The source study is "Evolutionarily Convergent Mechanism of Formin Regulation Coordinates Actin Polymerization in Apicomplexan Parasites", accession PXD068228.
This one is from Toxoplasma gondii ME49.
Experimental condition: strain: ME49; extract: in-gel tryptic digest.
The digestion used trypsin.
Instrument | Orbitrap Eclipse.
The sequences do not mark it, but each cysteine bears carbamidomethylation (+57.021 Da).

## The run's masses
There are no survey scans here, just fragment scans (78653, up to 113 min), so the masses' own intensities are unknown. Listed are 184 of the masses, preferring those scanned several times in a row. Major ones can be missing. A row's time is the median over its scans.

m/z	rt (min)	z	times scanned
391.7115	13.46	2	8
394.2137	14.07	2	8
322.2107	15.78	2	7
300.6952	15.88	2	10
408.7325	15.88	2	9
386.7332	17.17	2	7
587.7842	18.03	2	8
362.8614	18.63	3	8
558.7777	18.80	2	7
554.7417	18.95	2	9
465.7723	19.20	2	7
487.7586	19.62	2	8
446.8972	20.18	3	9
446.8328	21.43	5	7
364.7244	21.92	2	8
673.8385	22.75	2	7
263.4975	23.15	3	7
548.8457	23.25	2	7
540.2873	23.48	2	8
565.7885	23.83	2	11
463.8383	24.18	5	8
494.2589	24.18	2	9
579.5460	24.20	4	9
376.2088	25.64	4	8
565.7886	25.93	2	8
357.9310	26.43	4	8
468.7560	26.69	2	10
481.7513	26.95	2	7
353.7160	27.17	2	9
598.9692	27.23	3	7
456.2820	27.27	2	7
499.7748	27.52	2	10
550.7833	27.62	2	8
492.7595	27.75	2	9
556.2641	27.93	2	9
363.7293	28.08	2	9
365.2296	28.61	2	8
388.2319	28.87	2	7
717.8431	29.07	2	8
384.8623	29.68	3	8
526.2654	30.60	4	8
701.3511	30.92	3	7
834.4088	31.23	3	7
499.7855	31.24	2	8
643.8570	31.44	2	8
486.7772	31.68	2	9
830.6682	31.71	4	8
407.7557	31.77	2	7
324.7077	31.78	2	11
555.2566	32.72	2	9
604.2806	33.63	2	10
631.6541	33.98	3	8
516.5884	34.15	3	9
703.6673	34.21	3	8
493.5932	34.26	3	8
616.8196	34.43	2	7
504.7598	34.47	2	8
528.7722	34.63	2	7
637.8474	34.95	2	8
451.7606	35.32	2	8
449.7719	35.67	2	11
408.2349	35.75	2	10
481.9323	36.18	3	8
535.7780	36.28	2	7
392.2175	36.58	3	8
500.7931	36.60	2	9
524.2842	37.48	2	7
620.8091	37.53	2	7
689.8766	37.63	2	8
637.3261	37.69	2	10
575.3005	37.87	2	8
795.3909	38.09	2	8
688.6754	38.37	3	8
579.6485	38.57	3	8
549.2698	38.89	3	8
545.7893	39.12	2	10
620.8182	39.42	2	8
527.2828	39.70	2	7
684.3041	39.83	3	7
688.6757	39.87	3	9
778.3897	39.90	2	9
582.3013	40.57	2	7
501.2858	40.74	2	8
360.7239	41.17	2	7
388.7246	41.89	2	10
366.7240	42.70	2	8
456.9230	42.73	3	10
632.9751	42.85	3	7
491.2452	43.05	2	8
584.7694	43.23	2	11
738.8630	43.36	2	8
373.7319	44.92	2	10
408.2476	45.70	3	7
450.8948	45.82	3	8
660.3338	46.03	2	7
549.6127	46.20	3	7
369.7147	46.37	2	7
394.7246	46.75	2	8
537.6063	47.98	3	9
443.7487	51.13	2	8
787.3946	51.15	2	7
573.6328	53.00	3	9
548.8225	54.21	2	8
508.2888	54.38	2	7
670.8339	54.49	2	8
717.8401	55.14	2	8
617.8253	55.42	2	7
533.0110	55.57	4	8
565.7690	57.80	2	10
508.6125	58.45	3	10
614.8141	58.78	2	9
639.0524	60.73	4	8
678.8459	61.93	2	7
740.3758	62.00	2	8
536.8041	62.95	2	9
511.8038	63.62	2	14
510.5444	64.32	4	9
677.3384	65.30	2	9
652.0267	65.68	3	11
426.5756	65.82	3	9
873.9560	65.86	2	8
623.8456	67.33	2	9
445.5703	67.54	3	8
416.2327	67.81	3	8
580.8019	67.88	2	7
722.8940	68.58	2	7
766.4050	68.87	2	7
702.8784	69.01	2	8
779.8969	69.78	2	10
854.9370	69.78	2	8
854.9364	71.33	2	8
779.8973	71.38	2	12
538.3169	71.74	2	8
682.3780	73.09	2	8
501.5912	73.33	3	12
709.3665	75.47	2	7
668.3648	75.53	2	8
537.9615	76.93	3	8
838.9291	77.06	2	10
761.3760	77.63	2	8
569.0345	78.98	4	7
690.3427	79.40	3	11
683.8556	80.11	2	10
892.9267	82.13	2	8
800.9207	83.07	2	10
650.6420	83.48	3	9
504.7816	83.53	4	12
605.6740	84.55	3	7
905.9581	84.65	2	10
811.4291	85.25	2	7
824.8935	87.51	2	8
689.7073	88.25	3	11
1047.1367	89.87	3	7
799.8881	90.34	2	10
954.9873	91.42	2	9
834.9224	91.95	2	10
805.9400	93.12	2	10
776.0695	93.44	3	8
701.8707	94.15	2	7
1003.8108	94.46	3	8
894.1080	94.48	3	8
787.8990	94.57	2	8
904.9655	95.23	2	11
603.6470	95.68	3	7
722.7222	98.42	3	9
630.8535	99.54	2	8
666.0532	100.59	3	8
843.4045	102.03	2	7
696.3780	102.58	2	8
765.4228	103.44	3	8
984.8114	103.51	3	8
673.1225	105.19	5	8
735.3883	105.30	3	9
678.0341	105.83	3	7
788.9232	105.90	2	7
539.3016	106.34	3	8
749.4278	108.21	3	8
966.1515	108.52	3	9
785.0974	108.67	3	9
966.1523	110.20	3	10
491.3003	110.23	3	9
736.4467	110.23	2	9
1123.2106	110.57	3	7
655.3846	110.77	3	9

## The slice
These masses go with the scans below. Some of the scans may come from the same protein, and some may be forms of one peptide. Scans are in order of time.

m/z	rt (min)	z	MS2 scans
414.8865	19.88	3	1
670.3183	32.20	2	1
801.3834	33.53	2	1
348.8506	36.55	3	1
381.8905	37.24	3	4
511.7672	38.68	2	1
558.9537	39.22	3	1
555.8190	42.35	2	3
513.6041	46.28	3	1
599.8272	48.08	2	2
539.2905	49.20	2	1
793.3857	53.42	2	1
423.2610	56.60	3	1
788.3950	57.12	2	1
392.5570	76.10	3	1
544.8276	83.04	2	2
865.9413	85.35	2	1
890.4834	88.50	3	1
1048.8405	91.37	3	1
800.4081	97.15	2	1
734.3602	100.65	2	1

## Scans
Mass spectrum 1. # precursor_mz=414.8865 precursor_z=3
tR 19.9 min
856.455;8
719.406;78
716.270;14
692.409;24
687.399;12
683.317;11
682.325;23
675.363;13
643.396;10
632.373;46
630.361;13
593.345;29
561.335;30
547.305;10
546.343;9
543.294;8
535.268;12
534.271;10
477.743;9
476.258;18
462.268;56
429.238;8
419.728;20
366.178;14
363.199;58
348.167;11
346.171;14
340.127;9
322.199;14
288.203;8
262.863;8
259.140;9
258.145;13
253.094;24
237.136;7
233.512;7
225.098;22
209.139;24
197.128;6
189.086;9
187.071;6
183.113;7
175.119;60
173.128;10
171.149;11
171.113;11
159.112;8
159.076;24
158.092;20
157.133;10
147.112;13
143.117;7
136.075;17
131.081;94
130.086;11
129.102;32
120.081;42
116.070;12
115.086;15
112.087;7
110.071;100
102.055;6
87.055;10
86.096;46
Peak labels: y1 +R at 175.119 | y3 +ST at 363.199 | y4 +V at 462.268 | y5 +V at 561.335 | y6 +A at 632.373 | y7 +S at 719.406 | b2 +SA at 159.076 | y1-17 at 158.092 | y2-17 at 259.140 | y3-17 at 346.171 | y8-18(2+) at 419.728 | a2 at 131.081 | internal AV-28 at 143.117 | internal AV at 171.113 | internal ST at 189.086 | internal HS at 225.098 | internal DH at 253.094 | internal SAV at 258.145 | internal DHS at 340.127 | internal LDH at 366.178 | imm(L/I) at 86.096 | imm(H) at 110.071 | imm(R-17) at 112.087
Matches:
* SALDHSAVVSTR	99%
Source protein: Uncharacterized protein (TGME49_266435, S8G7E2)

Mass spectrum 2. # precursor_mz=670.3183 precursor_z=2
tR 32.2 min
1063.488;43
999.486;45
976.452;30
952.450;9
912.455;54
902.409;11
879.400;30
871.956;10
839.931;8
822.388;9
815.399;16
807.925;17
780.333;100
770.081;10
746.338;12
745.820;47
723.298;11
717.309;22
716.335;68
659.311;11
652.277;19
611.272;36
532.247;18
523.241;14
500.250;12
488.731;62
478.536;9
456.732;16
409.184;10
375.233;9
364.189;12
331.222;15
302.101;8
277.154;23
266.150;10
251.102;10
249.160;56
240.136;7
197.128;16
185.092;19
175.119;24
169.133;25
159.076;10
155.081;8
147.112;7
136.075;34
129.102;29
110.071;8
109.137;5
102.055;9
Peak labels: y1 +R at 175.119 | y3 +SM[+15.9949] at 409.184 | y5 +QD at 652.277 | y7 +GA at 780.333 | y8 +V at 879.400 | y9 +P at 976.452 | y9(2+) at 488.731 | y10 +S at 1063.488 | y10(2+) at 532.247 | b2 +LY at 277.154 | b3 +S at 364.189 | y6-64 at 659.311 | y7-64 at 716.335 | y8-64 at 815.399 | y9-64 at 912.455 | y9-64(2+) at 456.732 | y10-64 at 999.486 | y10-64(2+) at 500.250 | y10-18(2+) at 523.241 | a2 at 249.160 | internal PV-28 at 169.133 | internal SP at 185.092 | internal PV at 197.128 | internal YS at 251.102 | imm(Y) at 136.075
Matches:
* LYSPVGAQDSM[+15.9949]R	99%
Source protein: Uncharacterized protein (TGME49_266435, S8G7E2)

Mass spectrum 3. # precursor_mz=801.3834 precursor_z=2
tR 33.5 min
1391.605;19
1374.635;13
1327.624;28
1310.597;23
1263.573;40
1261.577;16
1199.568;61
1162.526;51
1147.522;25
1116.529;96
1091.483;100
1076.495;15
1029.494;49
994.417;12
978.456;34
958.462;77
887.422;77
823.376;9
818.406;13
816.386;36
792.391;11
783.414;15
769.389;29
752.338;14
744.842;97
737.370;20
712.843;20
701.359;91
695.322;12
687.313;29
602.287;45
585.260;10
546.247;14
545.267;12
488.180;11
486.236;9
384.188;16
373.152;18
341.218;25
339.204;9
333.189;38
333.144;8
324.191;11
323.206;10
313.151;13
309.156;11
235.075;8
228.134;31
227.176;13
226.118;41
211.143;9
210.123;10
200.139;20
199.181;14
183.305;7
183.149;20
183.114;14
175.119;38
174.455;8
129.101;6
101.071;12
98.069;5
Peak labels: y1 +R at 175.119 | y3 +AS at 333.189 | y5 +PD at 545.267 | y6 +G at 602.287 | y7 +V at 701.359 | y8 +D at 816.386 | y9 +A at 887.422 | y10 +A at 958.462 | y11 +A at 1029.494 | y12 +S at 1116.529 | y13 +M[+15.9949] at 1263.573 | y14 +Q at 1391.605 | y15(2+) +P at 744.842 | b2 +LP at 211.143 | b3 +Q at 339.204 | b4 +M[+15.9949] at 486.236 | y6-17 at 585.260 | y13-64 at 1199.568 | y14-64 at 1327.624 | y14-18(2+) at 687.313 | y15-64(2+) at 712.843 | a2 at 183.149 | prec-64(2+) at 769.389 | prec-18(2+) at 792.391 | internal PQ at 226.118 | internal M[+15.9949]S at 235.075 | internal PQM[+15.9949] at 373.152 | imm(Q) at 101.071
Matches:
* LPQM[+15.9949]SAAADVGPDASR	99%
Source protein: Uncharacterized protein (TGME49_266435, S8G7E2)

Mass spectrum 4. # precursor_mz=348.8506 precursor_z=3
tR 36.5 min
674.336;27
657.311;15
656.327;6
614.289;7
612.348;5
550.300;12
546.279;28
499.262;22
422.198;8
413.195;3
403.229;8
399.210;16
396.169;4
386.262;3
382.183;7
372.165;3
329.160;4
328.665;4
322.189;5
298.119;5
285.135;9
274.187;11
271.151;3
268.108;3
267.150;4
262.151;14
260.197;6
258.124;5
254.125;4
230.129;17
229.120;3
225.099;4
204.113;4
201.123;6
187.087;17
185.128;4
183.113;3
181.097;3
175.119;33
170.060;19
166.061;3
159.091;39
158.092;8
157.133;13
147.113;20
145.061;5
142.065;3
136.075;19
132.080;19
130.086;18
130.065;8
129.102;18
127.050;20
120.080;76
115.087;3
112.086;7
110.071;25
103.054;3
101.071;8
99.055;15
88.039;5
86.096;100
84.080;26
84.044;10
Peak labels: y1 +R at 175.119 | y2 +S at 262.151 | y3 +H at 399.210 | y4 +F at 546.279 | y5 +Q at 674.336 | b2 +LA at 185.128 | b4 +WQ at 499.262 | y1-17 at 158.092 | y3-17 at 382.183 | y5-18 at 656.327 | y5-17 at 657.311 | y5-18(2+) at 328.665 | y5-17(2+) at 329.160 | y6-17(2+) at 422.198 | a2 at 157.133 | internal HS at 225.099 | internal AW-28 at 230.129 | internal AW at 258.124 | internal FH at 285.135 | internal FHS at 372.165 | internal QFH at 413.195 | imm(Q-17) at 84.044 | imm(L/I) at 86.096 | imm(Q) at 101.071 | imm(H) at 110.071 | imm(R-17) at 112.086 | imm(F) at 120.080 | imm(W) at 159.091
Matches:
* LAWQFHSR	99%
Source protein: Uncharacterized protein (TGME49_266435, S8G7E2)

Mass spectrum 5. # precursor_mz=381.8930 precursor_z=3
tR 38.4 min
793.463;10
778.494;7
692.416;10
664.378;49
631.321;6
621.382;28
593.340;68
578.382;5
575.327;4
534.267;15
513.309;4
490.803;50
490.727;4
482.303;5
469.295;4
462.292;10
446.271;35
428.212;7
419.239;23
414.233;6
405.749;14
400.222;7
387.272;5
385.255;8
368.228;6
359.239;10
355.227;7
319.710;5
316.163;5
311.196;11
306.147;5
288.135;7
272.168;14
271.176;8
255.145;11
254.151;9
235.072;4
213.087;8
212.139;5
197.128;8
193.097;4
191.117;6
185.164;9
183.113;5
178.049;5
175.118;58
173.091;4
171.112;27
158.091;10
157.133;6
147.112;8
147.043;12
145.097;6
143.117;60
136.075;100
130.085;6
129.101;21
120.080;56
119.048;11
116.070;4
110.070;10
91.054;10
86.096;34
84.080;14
Peak labels: y1 +R at 175.118 | y3 +PL at 385.255 | y5(2+) +PR at 319.710 | y6(2+) +A at 355.227 | y7(2+) +T at 405.749 | y8(2+) +L at 462.292 | y9(2+) +G at 490.803 | y1-17 at 158.091 | y2-17 at 271.176 | y3-17 at 368.228 | y5-17 at 621.382 | y5-17(2+) at 311.196 | y6-17 at 692.416 | y7-17 at 793.463 | b3-18 at 316.163 | a2 at 193.097 | imm(L/I) at 86.096 | imm(Y) at 136.075
Matches:
* YGLTAPRPLR	99%
Source protein: Uncharacterized protein (TGME49_266435, S8G7E2)
Likely also present: IKGDVPDFPR, charge 3, m/z 381.88; its peaks: y2 at 272.168 | b4 at 414.233 | y3 at 419.239 | y4 at 534.267 | y5 at 631.321

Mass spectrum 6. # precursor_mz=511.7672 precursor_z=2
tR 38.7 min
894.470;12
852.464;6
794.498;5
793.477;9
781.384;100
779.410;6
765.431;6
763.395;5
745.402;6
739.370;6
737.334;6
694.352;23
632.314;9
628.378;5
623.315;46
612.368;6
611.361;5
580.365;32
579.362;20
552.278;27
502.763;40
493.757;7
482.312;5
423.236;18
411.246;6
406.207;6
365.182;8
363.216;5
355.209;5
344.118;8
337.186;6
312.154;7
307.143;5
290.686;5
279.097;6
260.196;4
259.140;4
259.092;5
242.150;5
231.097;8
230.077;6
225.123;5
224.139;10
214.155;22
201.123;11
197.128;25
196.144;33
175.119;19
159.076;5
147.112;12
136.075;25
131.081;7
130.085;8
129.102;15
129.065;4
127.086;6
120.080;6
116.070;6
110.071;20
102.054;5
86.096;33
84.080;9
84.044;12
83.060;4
Peak labels: y1 +R at 175.119 | y3 +FT at 423.236 | y4 +E at 552.278 | y5 +A at 623.315 | y6 +A at 694.352 | y7 +S at 781.384 | y8 +L at 894.470 | b2 +QL at 242.150 | y2-17 at 259.140 | y3-17 at 406.207 | b2-18 at 224.139 | b2-17 at 225.123 | b3-17 at 312.154 | a2 at 214.155 | prec-18(2+) at 502.763 | internal SA-28 at 131.081 | internal SA at 159.076 | internal LS at 201.123 | imm(E-18) at 84.044 | imm(L/I) at 86.096 | imm(E) at 102.054 | imm(F) at 120.080
Matches:
* QLSAAEFTR	99%
Source protein: Uncharacterized protein (TGME49_266435, S8G7E2)

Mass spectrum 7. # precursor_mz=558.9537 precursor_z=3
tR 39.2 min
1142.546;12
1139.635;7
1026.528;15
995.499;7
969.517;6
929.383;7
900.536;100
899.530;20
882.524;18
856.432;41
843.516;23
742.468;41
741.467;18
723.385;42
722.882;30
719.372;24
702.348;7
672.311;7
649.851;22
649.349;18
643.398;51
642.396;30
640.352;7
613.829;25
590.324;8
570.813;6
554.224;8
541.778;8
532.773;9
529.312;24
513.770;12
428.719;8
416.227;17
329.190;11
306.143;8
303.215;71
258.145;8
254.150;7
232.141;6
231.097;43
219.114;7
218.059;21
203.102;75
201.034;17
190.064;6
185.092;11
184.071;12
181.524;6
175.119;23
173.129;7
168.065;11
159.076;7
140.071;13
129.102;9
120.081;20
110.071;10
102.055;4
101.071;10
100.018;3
Peak labels: y1 +R at 175.119 | y2 +K at 303.215 | y5 +ATD at 590.324 | y6 +E at 719.372 | y7 +H at 856.432 | y7(2+) at 428.719 | y8 +I at 969.517 | y9 +G at 1026.528 | y9(2+) at 513.770 | y10 +L at 1139.635 | y11(2+) +S at 613.829 | y12(2+) +A at 649.349 | y13(2+) +F at 722.882 | b2 +TE at 231.097 | y6-17 at 702.348 | y12-18(2+) at 640.352 | a2 at 203.102 | internal AS at 159.076 | internal FA at 219.114 | internal SLG at 258.145 | imm(E) at 102.055 | imm(H) at 110.071 | imm(F) at 120.081 | y12(2+) M+1 at 649.851 | y13(2+) M+1 at 723.385
Matches:
* TEFASLGIHEATDKR	99%
Source protein: Uncharacterized protein (TGME49_266435, S8G7E2)

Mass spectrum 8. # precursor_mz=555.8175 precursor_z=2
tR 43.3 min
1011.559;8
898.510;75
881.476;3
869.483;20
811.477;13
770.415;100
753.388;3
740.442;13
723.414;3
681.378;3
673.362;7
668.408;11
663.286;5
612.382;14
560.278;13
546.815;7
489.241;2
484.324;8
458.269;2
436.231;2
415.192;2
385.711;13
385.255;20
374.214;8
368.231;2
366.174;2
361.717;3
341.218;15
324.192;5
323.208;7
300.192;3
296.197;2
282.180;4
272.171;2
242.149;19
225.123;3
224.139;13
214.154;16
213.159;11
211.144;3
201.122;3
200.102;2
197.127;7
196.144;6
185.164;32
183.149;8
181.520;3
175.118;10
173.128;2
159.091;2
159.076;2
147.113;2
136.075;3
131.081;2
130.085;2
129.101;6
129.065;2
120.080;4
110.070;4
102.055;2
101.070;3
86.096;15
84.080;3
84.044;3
Peak labels: y1 +R at 175.118 | y3 +QA at 374.214 | y4 +D at 489.241 | y5 +A at 560.278 | y6 +I at 673.362 | y7 +P at 770.415 | y7(2+) at 385.711 | y8 +V at 869.483 | b2 +QL at 242.149 | b3 +V at 341.218 | y7-17 at 753.388 | b2-18 at 224.139 | b2-17 at 225.123 | b3-18 at 323.208 | b3-17 at 324.192 | a1 at 101.070 | a2 at 214.154 | prec-18(2+) at 546.815 | internal PI-28 at 183.149 | internal VP at 197.127 | internal QA at 200.102 | internal PI at 211.144 | internal PIA at 282.180 | imm(Q-17) at 84.044 | imm(L/I) at 86.096
Matches:
* QLVPIADQAR	99%
Source protein: Uncharacterized protein (TGME49_266435, S8G7E2)
Likely also present: VLSAQQVPLR, charge 2, m/z 555.84; its peaks: b2 at 213.159 | b3 at 300.192 | y3 at 385.255 | y4 at 484.324 | y5 at 612.382 | y6 at 740.442 | y7 at 811.477 | y8 at 898.510

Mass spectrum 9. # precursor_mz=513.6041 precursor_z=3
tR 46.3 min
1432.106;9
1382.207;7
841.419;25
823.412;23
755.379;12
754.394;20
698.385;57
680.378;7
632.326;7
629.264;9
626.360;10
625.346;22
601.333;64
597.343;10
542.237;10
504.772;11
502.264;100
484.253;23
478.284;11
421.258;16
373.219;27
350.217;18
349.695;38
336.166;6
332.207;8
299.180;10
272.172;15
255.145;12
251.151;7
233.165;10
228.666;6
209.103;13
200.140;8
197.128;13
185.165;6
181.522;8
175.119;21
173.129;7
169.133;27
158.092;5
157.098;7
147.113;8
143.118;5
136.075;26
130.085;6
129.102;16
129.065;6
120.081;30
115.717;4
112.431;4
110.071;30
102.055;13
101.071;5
Peak labels: y1 +R at 175.119 | y2 +P at 272.172 | y3 +T at 373.219 | y4 +E at 502.264 | y5 +V at 601.333 | y6 +P at 698.385 | y6(2+) at 349.695 | b3 +LVH at 350.217 | b4 +A at 421.258 | b5 +G at 478.284 | b6 +F at 625.346 | b7 +E at 754.394 | b8 +S at 841.419 | y1-17 at 158.092 | y2-17 at 255.145 | y4-18 at 484.253 | y6-18 at 680.378 | b3-18 at 332.207 | b8-18 at 823.412 | a2 at 185.165 | internal AG-28 at 101.071 | internal AG at 129.065 | internal PV-28 at 169.133 | internal PV at 197.128 | internal HA at 209.103 | imm(E) at 102.055 | imm(H) at 110.071 | imm(F) at 120.081
Matches:
* LVHAGFESPVETPR	99%
Source protein: Uncharacterized protein (TGME49_266435, S8G7E2)

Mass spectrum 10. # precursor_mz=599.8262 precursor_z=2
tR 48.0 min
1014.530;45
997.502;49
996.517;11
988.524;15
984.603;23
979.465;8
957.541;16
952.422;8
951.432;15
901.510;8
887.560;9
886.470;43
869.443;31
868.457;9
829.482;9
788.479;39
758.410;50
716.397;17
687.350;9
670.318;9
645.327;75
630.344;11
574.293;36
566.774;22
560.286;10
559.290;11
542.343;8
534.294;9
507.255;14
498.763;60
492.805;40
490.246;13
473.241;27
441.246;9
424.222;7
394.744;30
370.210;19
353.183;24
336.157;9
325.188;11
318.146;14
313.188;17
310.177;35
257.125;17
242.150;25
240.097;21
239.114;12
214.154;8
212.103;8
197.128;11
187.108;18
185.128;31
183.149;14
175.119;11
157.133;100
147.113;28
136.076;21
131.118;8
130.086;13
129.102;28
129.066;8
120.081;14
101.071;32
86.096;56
Peak labels: y1 +K at 147.113 | y2 +Y at 310.177 | y3 +Y at 473.241 | y4 +T at 574.293 | y5 +A at 645.327 | y6 +I at 758.410 | y7 +Q at 886.470 | y8 +Q at 1014.530 | b2 +AI at 185.128 | b3 +Q at 313.188 | b4 +Q at 441.246 | y1-18 at 129.102 | y1-17 at 130.086 | y7-18 at 868.457 | y7-17 at 869.443 | y8-18 at 996.517 | y8-17 at 997.502 | y8-18(2+) at 498.763 | b4-17 at 424.222 | a2 at 157.133 | internal IQ-28 at 214.154 | internal IQ at 242.150 | internal QQ at 257.125 | internal ATY-18 at 318.146 | internal ATY at 336.157 | internal IQQ at 370.210 | imm(L/I) at 86.096 | imm(Q) at 101.071 | imm(Y) at 136.076
Matches:
* AIQQIATYYK	99%
Source protein: Uncharacterized protein (TGME49_266435, S8G7E2)

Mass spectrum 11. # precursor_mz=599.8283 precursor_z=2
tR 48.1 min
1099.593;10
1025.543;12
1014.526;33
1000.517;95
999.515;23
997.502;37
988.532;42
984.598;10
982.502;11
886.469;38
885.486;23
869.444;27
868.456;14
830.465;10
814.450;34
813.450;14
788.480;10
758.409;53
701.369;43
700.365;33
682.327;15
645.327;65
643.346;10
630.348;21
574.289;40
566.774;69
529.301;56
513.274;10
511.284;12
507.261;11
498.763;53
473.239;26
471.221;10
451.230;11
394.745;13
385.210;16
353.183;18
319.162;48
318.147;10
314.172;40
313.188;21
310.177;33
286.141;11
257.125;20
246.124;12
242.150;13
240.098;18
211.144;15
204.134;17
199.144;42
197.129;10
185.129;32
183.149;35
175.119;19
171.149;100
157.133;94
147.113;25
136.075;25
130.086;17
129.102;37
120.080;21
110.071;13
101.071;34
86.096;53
The same precursor as scan 10 and at about the same time. Recurring here: that scan's y1, y2, y3, y4, y5, y6, y7 and y8.
Peak labels: y1 +K at 147.113 | y2 +Y at 310.177 | y3 +Y at 473.239 | y4 +T at 574.289 | y5 +A at 645.327 | y6 +I at 758.409 | y7 +Q at 886.469 | y8 +Q at 1014.526 | b2 +AI at 185.129 | b3 +Q at 313.188 | y1-18 at 129.102 | y1-17 at 130.086 | y7-18 at 868.456 | y7-17 at 869.444 | y8-17 at 997.502 | y8-18(2+) at 498.763 | a2 at 157.133 | imm(L/I) at 86.096 | imm(Q) at 101.071 | imm(Y) at 136.075
Matches:
* AIQQIATYYK	99%
Source protein: Uncharacterized protein (TGME49_266435, S8G7E2)

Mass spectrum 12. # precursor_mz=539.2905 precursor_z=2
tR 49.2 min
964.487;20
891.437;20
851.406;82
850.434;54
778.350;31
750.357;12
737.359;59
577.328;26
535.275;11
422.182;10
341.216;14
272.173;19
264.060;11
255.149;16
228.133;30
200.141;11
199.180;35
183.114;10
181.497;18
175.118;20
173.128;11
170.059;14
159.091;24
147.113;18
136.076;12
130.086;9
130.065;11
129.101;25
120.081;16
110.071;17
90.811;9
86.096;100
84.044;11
Peak labels: y1 +R at 175.118 | y5 at 577.328 | y6 +C at 737.359 | y7 +I at 850.434 | y8 +N at 964.487 | b2 +LN at 228.133 | b3 +I at 341.216 | a2 at 200.141 | imm(L/I) at 86.096
Matches:
* LNICTTLSR	99%
Source protein: Uncharacterized protein (TGME49_266435, S8G7E2)

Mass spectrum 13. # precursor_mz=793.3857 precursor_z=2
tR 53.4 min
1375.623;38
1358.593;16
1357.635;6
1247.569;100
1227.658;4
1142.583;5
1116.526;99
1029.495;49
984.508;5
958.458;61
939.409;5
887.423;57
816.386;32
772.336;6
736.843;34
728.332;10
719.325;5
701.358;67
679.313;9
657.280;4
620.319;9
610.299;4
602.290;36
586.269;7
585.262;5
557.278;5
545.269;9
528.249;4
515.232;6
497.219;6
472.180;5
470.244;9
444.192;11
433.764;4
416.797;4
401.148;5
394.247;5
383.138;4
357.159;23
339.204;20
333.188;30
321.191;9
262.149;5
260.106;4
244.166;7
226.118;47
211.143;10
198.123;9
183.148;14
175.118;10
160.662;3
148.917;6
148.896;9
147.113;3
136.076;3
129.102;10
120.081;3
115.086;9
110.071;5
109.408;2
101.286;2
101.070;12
Against scan 3, this peptide measures about 16.00 Da lighter. The peaks in common include that scan's y5, y6, y7, y8, y9, y10, y11 and y12. Shifted by that mass, divided by the ion's charge: scan 3's b4 to 470.244, y13 to 1247.569, y14 to 1375.623, y15(2+) to 736.843.
Peak labels: y1 +R at 175.118 | y2 +S at 262.149 | y3 +A at 333.188 | y5 +PD at 545.269 | y6 +G at 602.290 | y7 +V at 701.358 | y8 +D at 816.386 | y9 +A at 887.423 | y10 +A at 958.458 | y11 +A at 1029.495 | y12 +S at 1116.526 | y13 +M at 1247.569 | y14 +Q at 1375.623 | y15(2+) +P at 736.843 | b2 +LP at 211.143 | b3 +Q at 339.204 | b4 +M at 470.244 | b5 +S at 557.278 | y6-17 at 585.262 | y14-17 at 1358.593 | y14-18(2+) at 679.313 | y15-17(2+) at 728.332 | b3-18 at 321.191 | b6-18 at 610.299 | a2 at 183.148 | internal PQ-28 at 198.123 | internal PQ at 226.118 | internal QM at 260.106 | internal PQM at 357.159 | internal PQMS at 444.192 | internal PQMSA at 515.232 | internal PQMSAA at 586.269 | imm(Q) at 101.070
Matches:
* LPQMSAAADVGPDASR	99%
Source protein: Uncharacterized protein (TGME49_266435, S8G7E2)

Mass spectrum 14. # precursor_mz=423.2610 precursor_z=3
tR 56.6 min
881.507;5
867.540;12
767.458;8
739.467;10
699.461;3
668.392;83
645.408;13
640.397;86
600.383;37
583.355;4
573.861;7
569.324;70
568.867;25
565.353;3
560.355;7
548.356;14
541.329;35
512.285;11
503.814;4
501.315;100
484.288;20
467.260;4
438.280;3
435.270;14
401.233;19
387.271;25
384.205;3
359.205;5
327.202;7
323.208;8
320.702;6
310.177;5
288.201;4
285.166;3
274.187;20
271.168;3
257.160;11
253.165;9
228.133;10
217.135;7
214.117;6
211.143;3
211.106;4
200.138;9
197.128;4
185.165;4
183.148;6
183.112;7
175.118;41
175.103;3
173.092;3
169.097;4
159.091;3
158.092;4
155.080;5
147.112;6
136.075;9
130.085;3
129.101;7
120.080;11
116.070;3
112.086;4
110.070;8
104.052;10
Peak labels: y1 +R at 175.118 | y2 +V at 274.187 | y3 +L at 387.271 | y4 +N at 501.315 | y5 +V at 600.383 | y8 +PAV at 867.540 | y10(2+) +LR at 568.867 | b3 +MLR at 401.233 | b5 +PA at 569.324 | b5(2+) at 285.166 | b6 +V at 668.392 | b7 +V at 767.458 | b8 +N at 881.507 | y1-17 at 158.092 | y2-17 at 257.160 | y4-17 at 484.288 | y5-17 at 583.355 | y9-17(2+) at 503.814 | y10-17(2+) at 560.355 | b3-17 at 384.205 | a2 at 217.135 | a5 at 541.329 | a6 at 640.397 | a7 at 739.467 | internal PA at 169.097 | internal NL-28 at 200.138 | internal VN at 214.117 | internal NL at 228.133 | internal VNL at 327.202 | internal LRPA at 438.280 | imm(M) at 104.052 | imm(R-17) at 112.086
Matches:
* MLRPAVVNLVR	99%
Source protein: Uncharacterized protein (TGME49_266435, S8G7E2)

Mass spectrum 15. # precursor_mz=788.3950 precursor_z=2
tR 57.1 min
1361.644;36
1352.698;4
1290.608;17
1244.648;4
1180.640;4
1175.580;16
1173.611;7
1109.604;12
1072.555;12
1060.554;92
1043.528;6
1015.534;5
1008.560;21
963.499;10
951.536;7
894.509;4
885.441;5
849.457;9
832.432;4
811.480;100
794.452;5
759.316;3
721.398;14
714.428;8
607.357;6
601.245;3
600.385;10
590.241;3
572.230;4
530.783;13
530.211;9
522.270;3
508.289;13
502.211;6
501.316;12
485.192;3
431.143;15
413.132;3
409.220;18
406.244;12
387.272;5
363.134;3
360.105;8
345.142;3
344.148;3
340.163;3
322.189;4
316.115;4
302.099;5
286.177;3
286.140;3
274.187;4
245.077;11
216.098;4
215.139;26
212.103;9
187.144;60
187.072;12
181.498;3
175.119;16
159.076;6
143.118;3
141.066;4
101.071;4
Peak labels: y1 +R at 175.119 | y2 +F at 322.189 | y3 +S at 409.220 | y4 +V at 508.289 | y5 +V at 607.357 | y6 +N at 721.398 | y7 +Q at 849.457 | y8 +N at 963.499 | y9 +P at 1060.554 | y9(2+) at 530.783 | y10 +D at 1175.580 | y11 +D at 1290.608 | y12 +A at 1361.644 | b2 +TI at 215.139 | b3 +A at 286.177 | y7-17 at 832.432 | y9-17 at 1043.528 | y9-17(2+) at 522.270 | a2 at 187.144 | internal PN at 212.103 | internal ADD at 302.099 | internal PNQ at 340.163 | imm(Q) at 101.071
Matches:
* TIADDPNQNVVSFR	99%
Source protein: Uncharacterized protein (TGME49_266435, S8G7E2)
Likely also present: ADEDVAGTSTGDATGGM[+15.9949]PNVNLVR, charge 3, m/z 788.36; its peaks: b2 at 187.072 | y2 at 274.187 | b3 at 316.115 | y3 at 387.272 | b4 at 431.143 | y4 at 501.316 | b5 at 530.211 | y5 at 600.385 | b6 at 601.245 | y6 at 714.428 | b8 at 759.316 | y7 at 811.480 | y9 at 1015.534 | y10 at 1072.555 | y11 at 1173.611 | y12 at 1244.648

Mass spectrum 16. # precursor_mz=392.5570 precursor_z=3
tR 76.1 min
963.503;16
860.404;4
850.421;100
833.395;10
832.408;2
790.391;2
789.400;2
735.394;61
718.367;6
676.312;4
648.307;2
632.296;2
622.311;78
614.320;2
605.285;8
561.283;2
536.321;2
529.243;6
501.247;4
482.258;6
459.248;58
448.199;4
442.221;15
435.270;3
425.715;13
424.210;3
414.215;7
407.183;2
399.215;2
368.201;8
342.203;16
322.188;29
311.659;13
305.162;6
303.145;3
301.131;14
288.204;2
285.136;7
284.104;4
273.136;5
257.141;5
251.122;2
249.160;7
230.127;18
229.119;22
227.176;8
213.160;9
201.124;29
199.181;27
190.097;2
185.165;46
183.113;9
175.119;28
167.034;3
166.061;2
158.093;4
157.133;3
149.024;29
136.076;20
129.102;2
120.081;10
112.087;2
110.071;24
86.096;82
Peak labels: y1 +R at 175.119 | y2 +F at 322.188 | y3 +H at 459.248 | y3(2+) at 230.127 | y4 +Y at 622.311 | y4(2+) at 311.659 | y5 +L at 735.394 | y5(2+) at 368.201 | y6 +D at 850.421 | y6(2+) at 425.715 | y7 +L at 963.503 | y7(2+) at 482.258 | b2 +VL at 213.160 | y1-17 at 158.093 | y2-17 at 305.162 | y3-17 at 442.221 | y4-17 at 605.285 | y4-17(2+) at 303.145 | y5-17 at 718.367 | y6-18 at 832.408 | y6-17 at 833.395 | a2 at 185.165 | internal LL-28 at 199.181 | internal LD-28 at 201.124 | internal LL at 227.176 | internal LD at 229.119 | internal HF-28 at 257.141 | internal YH-28 at 273.136 | internal HF at 285.136 | internal YH at 301.131 | internal LLD at 342.203 | internal LYH at 414.215 | internal YHF at 448.199 | internal DLYH at 529.243 | internal LYHF at 561.283 | imm(L/I) at 86.096 | imm(H) at 110.071 | imm(R-17) at 112.087 | imm(F) at 120.081 | imm(Y) at 136.076
Matches:
* VLLDLYHFR	99%
Source protein: Uncharacterized protein (TGME49_266435, S8G7E2)

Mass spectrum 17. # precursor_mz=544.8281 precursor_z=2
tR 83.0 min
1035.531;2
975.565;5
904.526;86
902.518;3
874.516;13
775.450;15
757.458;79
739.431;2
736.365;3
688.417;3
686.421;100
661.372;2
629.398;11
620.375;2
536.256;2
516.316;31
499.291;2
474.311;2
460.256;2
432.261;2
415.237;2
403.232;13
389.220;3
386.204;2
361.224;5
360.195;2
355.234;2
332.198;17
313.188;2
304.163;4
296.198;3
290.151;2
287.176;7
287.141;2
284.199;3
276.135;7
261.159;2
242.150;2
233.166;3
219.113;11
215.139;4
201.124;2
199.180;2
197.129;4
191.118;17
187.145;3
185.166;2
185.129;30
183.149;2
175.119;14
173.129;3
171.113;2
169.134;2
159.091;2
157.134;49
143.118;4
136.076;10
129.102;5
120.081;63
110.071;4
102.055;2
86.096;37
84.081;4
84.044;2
Peak labels: y1 +R at 175.119 | y2 +E at 304.163 | y4 +LV at 516.316 | y5 +I at 629.398 | y7 +AG at 757.458 | y8 +F at 904.526 | b2 +AL at 185.129 | b3 +F at 332.198 | b4 +A at 403.232 | b5 +G at 460.256 | b7 +IL at 686.421 | y3-17 at 386.204 | y4-17 at 499.291 | a2 at 157.134 | a5 at 432.261 | internal GI-28 at 143.118 | internal GI at 171.113 | internal FA-28 at 191.118 | internal FA at 219.113 | internal LF-28 at 233.166 | internal AGI at 242.150 | internal LF at 261.159 | internal FAG at 276.135 | internal GIL at 284.199 | internal AGIL at 355.234 | internal LFAG at 389.220 | imm(E-18) at 84.044 | imm(L/I) at 86.096 | imm(E) at 102.055 | imm(F) at 120.081
Matches:
* ALFAGILVER	98%
Source protein: Uncharacterized protein (TGME49_266435, S8G7E2)

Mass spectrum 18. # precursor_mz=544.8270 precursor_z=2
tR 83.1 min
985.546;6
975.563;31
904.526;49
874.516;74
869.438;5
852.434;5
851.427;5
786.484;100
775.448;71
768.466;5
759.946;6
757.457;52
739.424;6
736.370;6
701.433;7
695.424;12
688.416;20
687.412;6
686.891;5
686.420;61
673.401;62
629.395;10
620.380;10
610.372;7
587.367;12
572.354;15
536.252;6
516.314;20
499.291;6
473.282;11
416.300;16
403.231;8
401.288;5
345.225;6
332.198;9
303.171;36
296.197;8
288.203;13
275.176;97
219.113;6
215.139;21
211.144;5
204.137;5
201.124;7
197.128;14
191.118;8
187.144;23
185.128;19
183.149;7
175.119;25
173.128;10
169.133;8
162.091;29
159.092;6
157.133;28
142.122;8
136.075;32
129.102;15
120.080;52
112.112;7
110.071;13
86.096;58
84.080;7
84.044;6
The same precursor as scan 17 and at about the same time. Shared peaks include scan 17's b3, b4, b7, y1, y4, y5, y7 and y8.
Peak labels: y1 +R at 175.119 | y4 +LVE at 516.314 | y5 +I at 629.395 | y7 +AG at 757.457 | y8 +F at 904.526 | b2 +AL at 185.128 | b3 +F at 332.198 | b4 +A at 403.231 | b7 +GIL at 686.420 | y4-17 at 499.291 | a2 at 157.133 | imm(E-18) at 84.044 | imm(L/I) at 86.096 | imm(F) at 120.080
Matches:
* ALFAGILVER	99%
Source protein: Uncharacterized protein (TGME49_266435, S8G7E2)

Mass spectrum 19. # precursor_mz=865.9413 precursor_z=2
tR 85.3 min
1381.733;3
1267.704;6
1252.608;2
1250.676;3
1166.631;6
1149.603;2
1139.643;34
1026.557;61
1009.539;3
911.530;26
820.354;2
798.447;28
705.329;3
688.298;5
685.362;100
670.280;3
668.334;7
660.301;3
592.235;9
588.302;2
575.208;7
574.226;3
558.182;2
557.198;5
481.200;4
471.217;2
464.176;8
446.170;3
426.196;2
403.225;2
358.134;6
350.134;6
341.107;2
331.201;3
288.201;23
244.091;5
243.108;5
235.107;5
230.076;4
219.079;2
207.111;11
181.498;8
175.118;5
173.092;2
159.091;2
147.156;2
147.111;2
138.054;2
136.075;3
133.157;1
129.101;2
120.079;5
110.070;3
Peak labels: y1 +R at 175.118 | y2 +L at 288.201 | y3 +D at 403.225 | y5 +AN at 588.302 | y6 +P at 685.362 | y7 +L at 798.447 | y8 +L at 911.530 | y9 +D at 1026.557 | y10 +I at 1139.643 | y11 +Q at 1267.704 | y12 +N at 1381.733 | b2 +SF at 235.107 | b3 +D at 350.134 | b4 +N at 464.176 | b5 +Q at 592.235 | b6 +I at 705.329 | b7 +D at 820.354 | y6-17 at 668.334 | y9-17 at 1009.539 | y11-17 at 1250.676 | b4-18 at 446.170 | b5-18 at 574.226 | b5-17 at 575.208 | b6-17 at 688.298 | a2 at 207.111 | internal DN at 230.076 | internal NQ at 243.108 | internal DNQ at 358.134 | internal DNQI at 471.217 | imm(F) at 120.079
Matches:
* SFDNQIDLLPANDLR	99%
Source protein: Uncharacterized protein (TGME49_266435, S8G7E2)

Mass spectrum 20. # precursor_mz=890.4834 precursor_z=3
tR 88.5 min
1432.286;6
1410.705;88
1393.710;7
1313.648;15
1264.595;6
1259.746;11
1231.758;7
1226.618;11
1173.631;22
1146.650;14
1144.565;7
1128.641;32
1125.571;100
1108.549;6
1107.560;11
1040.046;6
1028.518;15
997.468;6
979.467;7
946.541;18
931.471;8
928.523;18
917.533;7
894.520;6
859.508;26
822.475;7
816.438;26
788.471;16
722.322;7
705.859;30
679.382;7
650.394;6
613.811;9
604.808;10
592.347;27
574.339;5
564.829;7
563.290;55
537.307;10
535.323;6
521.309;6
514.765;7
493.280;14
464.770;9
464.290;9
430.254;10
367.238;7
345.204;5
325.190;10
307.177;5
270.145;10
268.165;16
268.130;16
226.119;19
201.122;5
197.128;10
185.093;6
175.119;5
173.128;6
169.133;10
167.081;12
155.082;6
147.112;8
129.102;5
Peak labels: y1 +K at 147.112 | y6 at 679.382 | y7 +H at 816.438 | y8 +D at 931.471 | y9 +P at 1028.518 | y9(2+) at 514.765 | y10 +P at 1125.571 | y10(2+) at 563.290 | y11 +T at 1226.618 | y11(2+) at 613.811 | y12 +S at 1313.648 | y13 +P at 1410.705 | y13(2+) at 705.859 | b2 +VP at 197.128 | b3 +Q at 325.190 | b6 +PGL at 592.347 | b8 +PV at 788.471 | b9 +A at 859.508 | b10 +S at 946.541 | b12 +LS at 1146.650 | b13 +L at 1259.746 | y1-18 at 129.102 | y10-18 at 1107.560 | y10-17 at 1108.549 | y11-18(2+) at 604.808 | b3-18 at 307.177 | b6-18 at 574.339 | b10-18 at 928.523 | b12-18 at 1128.641 | a2 at 169.133 | internal PG at 155.082 | internal PS-18 at 167.081 | internal SL-28 at 173.128 | internal PS at 185.093 | internal SL at 201.122 | internal PQ at 226.119 | internal PGL at 268.165 | internal GLPV at 367.238 | internal PGLPV at 464.290 | internal PQPGL at 493.280 | internal PGLPVA at 535.323
Matches:
* VPQPGLPVASLSLPSTPPDHQFSGLK	85%
* PVQPGLPVASLSLPSTPPDHQFSGLK	15%
Source protein: Uncharacterized protein (TGME49_266435, S8G7E2)

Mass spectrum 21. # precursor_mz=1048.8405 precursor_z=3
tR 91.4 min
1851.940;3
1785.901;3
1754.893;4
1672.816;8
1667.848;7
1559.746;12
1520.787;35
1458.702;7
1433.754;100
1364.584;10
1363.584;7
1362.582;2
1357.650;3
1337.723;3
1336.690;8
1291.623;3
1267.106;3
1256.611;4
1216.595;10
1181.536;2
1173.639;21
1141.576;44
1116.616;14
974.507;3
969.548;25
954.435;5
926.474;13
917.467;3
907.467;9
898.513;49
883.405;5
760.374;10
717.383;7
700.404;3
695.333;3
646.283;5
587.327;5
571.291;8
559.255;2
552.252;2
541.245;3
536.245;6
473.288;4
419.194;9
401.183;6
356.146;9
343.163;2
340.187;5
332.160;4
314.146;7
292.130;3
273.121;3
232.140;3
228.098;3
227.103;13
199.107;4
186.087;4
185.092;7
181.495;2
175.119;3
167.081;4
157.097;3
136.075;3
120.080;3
Peak labels: y1 +R at 175.119 | y2 +G at 232.140 | y8 at 907.467 | y10 +PH at 1141.576 | y10(2+) at 571.291 | y11 +D at 1256.611 | y12 +T at 1357.650 | y13 +T at 1458.702 | y14 +T at 1559.746 | y15 +L at 1672.816 | y16 +L at 1785.901 | y21(2+) at 1216.595 | y22(2+) +T at 1267.106 | b2 +AN at 186.087 | b3 +S at 273.121 | b7-18 at 695.333 | internal PEL at 340.187 | internal PEE at 356.146 | imm(F) at 120.080 | imm(Y) at 136.075
Matches:
* ANSPELTPEEYQLLTTTDPHFLQSAEGR	99%
Source protein: Uncharacterized protein (TGME49_266435, S8G7E2)
Likely also present: SSAPSFSPYGFAPTINLNAR, charge 2, m/z 1049.02; its peaks: b4 at 343.163 | y5 at 587.327 | y8 at 898.513 | y9 at 969.548 | y10 at 1116.616 | y11 at 1173.639 | y13 at 1433.754 | y14 at 1520.787 | y15 at 1667.848 | y16 at 1754.893 | y17 at 1851.940

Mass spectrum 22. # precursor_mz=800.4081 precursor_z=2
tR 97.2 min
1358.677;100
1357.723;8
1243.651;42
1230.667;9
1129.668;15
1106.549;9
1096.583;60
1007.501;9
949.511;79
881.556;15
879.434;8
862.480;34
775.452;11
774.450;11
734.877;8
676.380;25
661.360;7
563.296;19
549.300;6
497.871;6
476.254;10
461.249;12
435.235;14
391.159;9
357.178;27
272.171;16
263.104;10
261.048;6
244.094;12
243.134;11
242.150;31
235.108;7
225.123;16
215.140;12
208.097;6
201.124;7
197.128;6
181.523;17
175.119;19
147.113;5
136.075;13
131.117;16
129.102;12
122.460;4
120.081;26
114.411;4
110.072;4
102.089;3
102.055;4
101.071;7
Peak labels: y1 +R at 175.119 | y2 +P at 272.171 | y3 +Y at 435.235 | y4 +Q at 563.296 | y5 +L at 676.380 | y6 +V at 775.452 | y7 +S at 862.480 | y8 +S at 949.511 | y9 +F at 1096.583 | y10 +F at 1243.651 | y11 +D at 1358.677 | b2 +LQ at 242.150 | b3 +D at 357.178 | b2-17 at 225.123 | internal FS at 235.108 | internal QD at 244.094 | internal DF at 263.104 | internal QDF at 391.159 | imm(Q) at 101.071 | imm(F) at 120.081 | imm(Y) at 136.075
Matches:
* LQDFFSSVLQYPR	90%
Source protein: Uncharacterized protein (TGME49_266435, S8G7E2)

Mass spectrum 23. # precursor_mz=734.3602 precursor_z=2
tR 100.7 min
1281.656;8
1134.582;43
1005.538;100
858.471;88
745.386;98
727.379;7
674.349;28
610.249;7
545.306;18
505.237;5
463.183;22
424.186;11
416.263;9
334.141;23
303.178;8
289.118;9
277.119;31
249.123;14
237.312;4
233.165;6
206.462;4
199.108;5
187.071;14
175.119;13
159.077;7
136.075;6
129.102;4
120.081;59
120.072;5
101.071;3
Peak labels: y1 +R at 175.119 | y2 +Q at 303.178 | y3 +I at 416.263 | y4 +E at 545.306 | y5 +E at 674.349 | y6 +A at 745.386 | y7 +L at 858.471 | y8 +F at 1005.538 | y9 +E at 1134.582 | y10 +F at 1281.656 | b2 +DA at 187.071 | b3 +F at 334.141 | b4 +E at 463.183 | b5 +F at 610.249 | y6-18 at 727.379 | a2 at 159.077 | internal FE-28 at 249.123 | internal FE at 277.119 | internal FEF at 424.186 | imm(Q) at 101.071 | imm(F) at 120.081
Matches:
* DAFEFLAEEIQR	99%
Source protein: Uncharacterized protein (TGME49_266435, S8G7E2)

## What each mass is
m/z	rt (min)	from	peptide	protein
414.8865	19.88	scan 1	SALDHSAVVSTR	Uncharacterized protein (S8G7E2)
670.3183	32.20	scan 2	LYSPVGAQDSM[+15.9949]R	Uncharacterized protein (S8G7E2)
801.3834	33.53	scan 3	LPQM[+15.9949]SAAADVGPDASR	Uncharacterized protein (S8G7E2)
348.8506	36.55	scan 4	LAWQFHSR	Uncharacterized protein (S8G7E2)
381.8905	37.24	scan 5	YGLTAPRPLR	Uncharacterized protein (S8G7E2)
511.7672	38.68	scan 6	QLSAAEFTR	Uncharacterized protein (S8G7E2)
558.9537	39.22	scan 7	TEFASLGIHEATDKR	Uncharacterized protein (S8G7E2)
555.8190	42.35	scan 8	QLVPIADQAR	Uncharacterized protein (S8G7E2)
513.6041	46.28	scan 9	LVHAGFESPVETPR	Uncharacterized protein (S8G7E2)
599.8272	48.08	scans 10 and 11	AIQQIATYYK	Uncharacterized protein (S8G7E2)
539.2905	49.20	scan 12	LNICTTLSR	Uncharacterized protein (S8G7E2)
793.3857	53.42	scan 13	LPQMSAAADVGPDASR	Uncharacterized protein (S8G7E2)
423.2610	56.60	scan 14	MLRPAVVNLVR	Uncharacterized protein (S8G7E2)
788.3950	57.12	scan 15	TIADDPNQNVVSFR	Uncharacterized protein (S8G7E2)
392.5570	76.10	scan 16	VLLDLYHFR	Uncharacterized protein (S8G7E2)
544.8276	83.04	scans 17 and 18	ALFAGILVER	Uncharacterized protein (S8G7E2)
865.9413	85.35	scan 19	SFDNQIDLLPANDLR	Uncharacterized protein (S8G7E2)
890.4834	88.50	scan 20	VPQPGLPVASLSLPSTPPDHQFSGLK	Uncharacterized protein (S8G7E2)
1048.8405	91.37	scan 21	ANSPELTPEEYQLLTTTDPHFLQSAEGR	Uncharacterized protein (S8G7E2)
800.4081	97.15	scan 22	LQDFFSSVLQYPR	Uncharacterized protein (S8G7E2)
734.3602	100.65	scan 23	DAFEFLAEEIQR	Uncharacterized protein (S8G7E2)

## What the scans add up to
- Scans 1, 2, 3, 4, 5, 6, 7, 8, 9, 10, 11, 12, 13, 14, 15, 16, 17, 18, 19, 20, 21, 22 and 23: 20 peptides of Uncharacterized protein (TGME49_266435, S8G7E2). These scans cover residues 54-63, 67-76, 127-136, 234-246, 324-351, 414-425, 592-605, 677-688, 701-723, 729-742, 812-837, 895-903, 963-1001, 1018-1026, 1044-1053, 1082-1096 and 1101-1109 of its 4519 residues.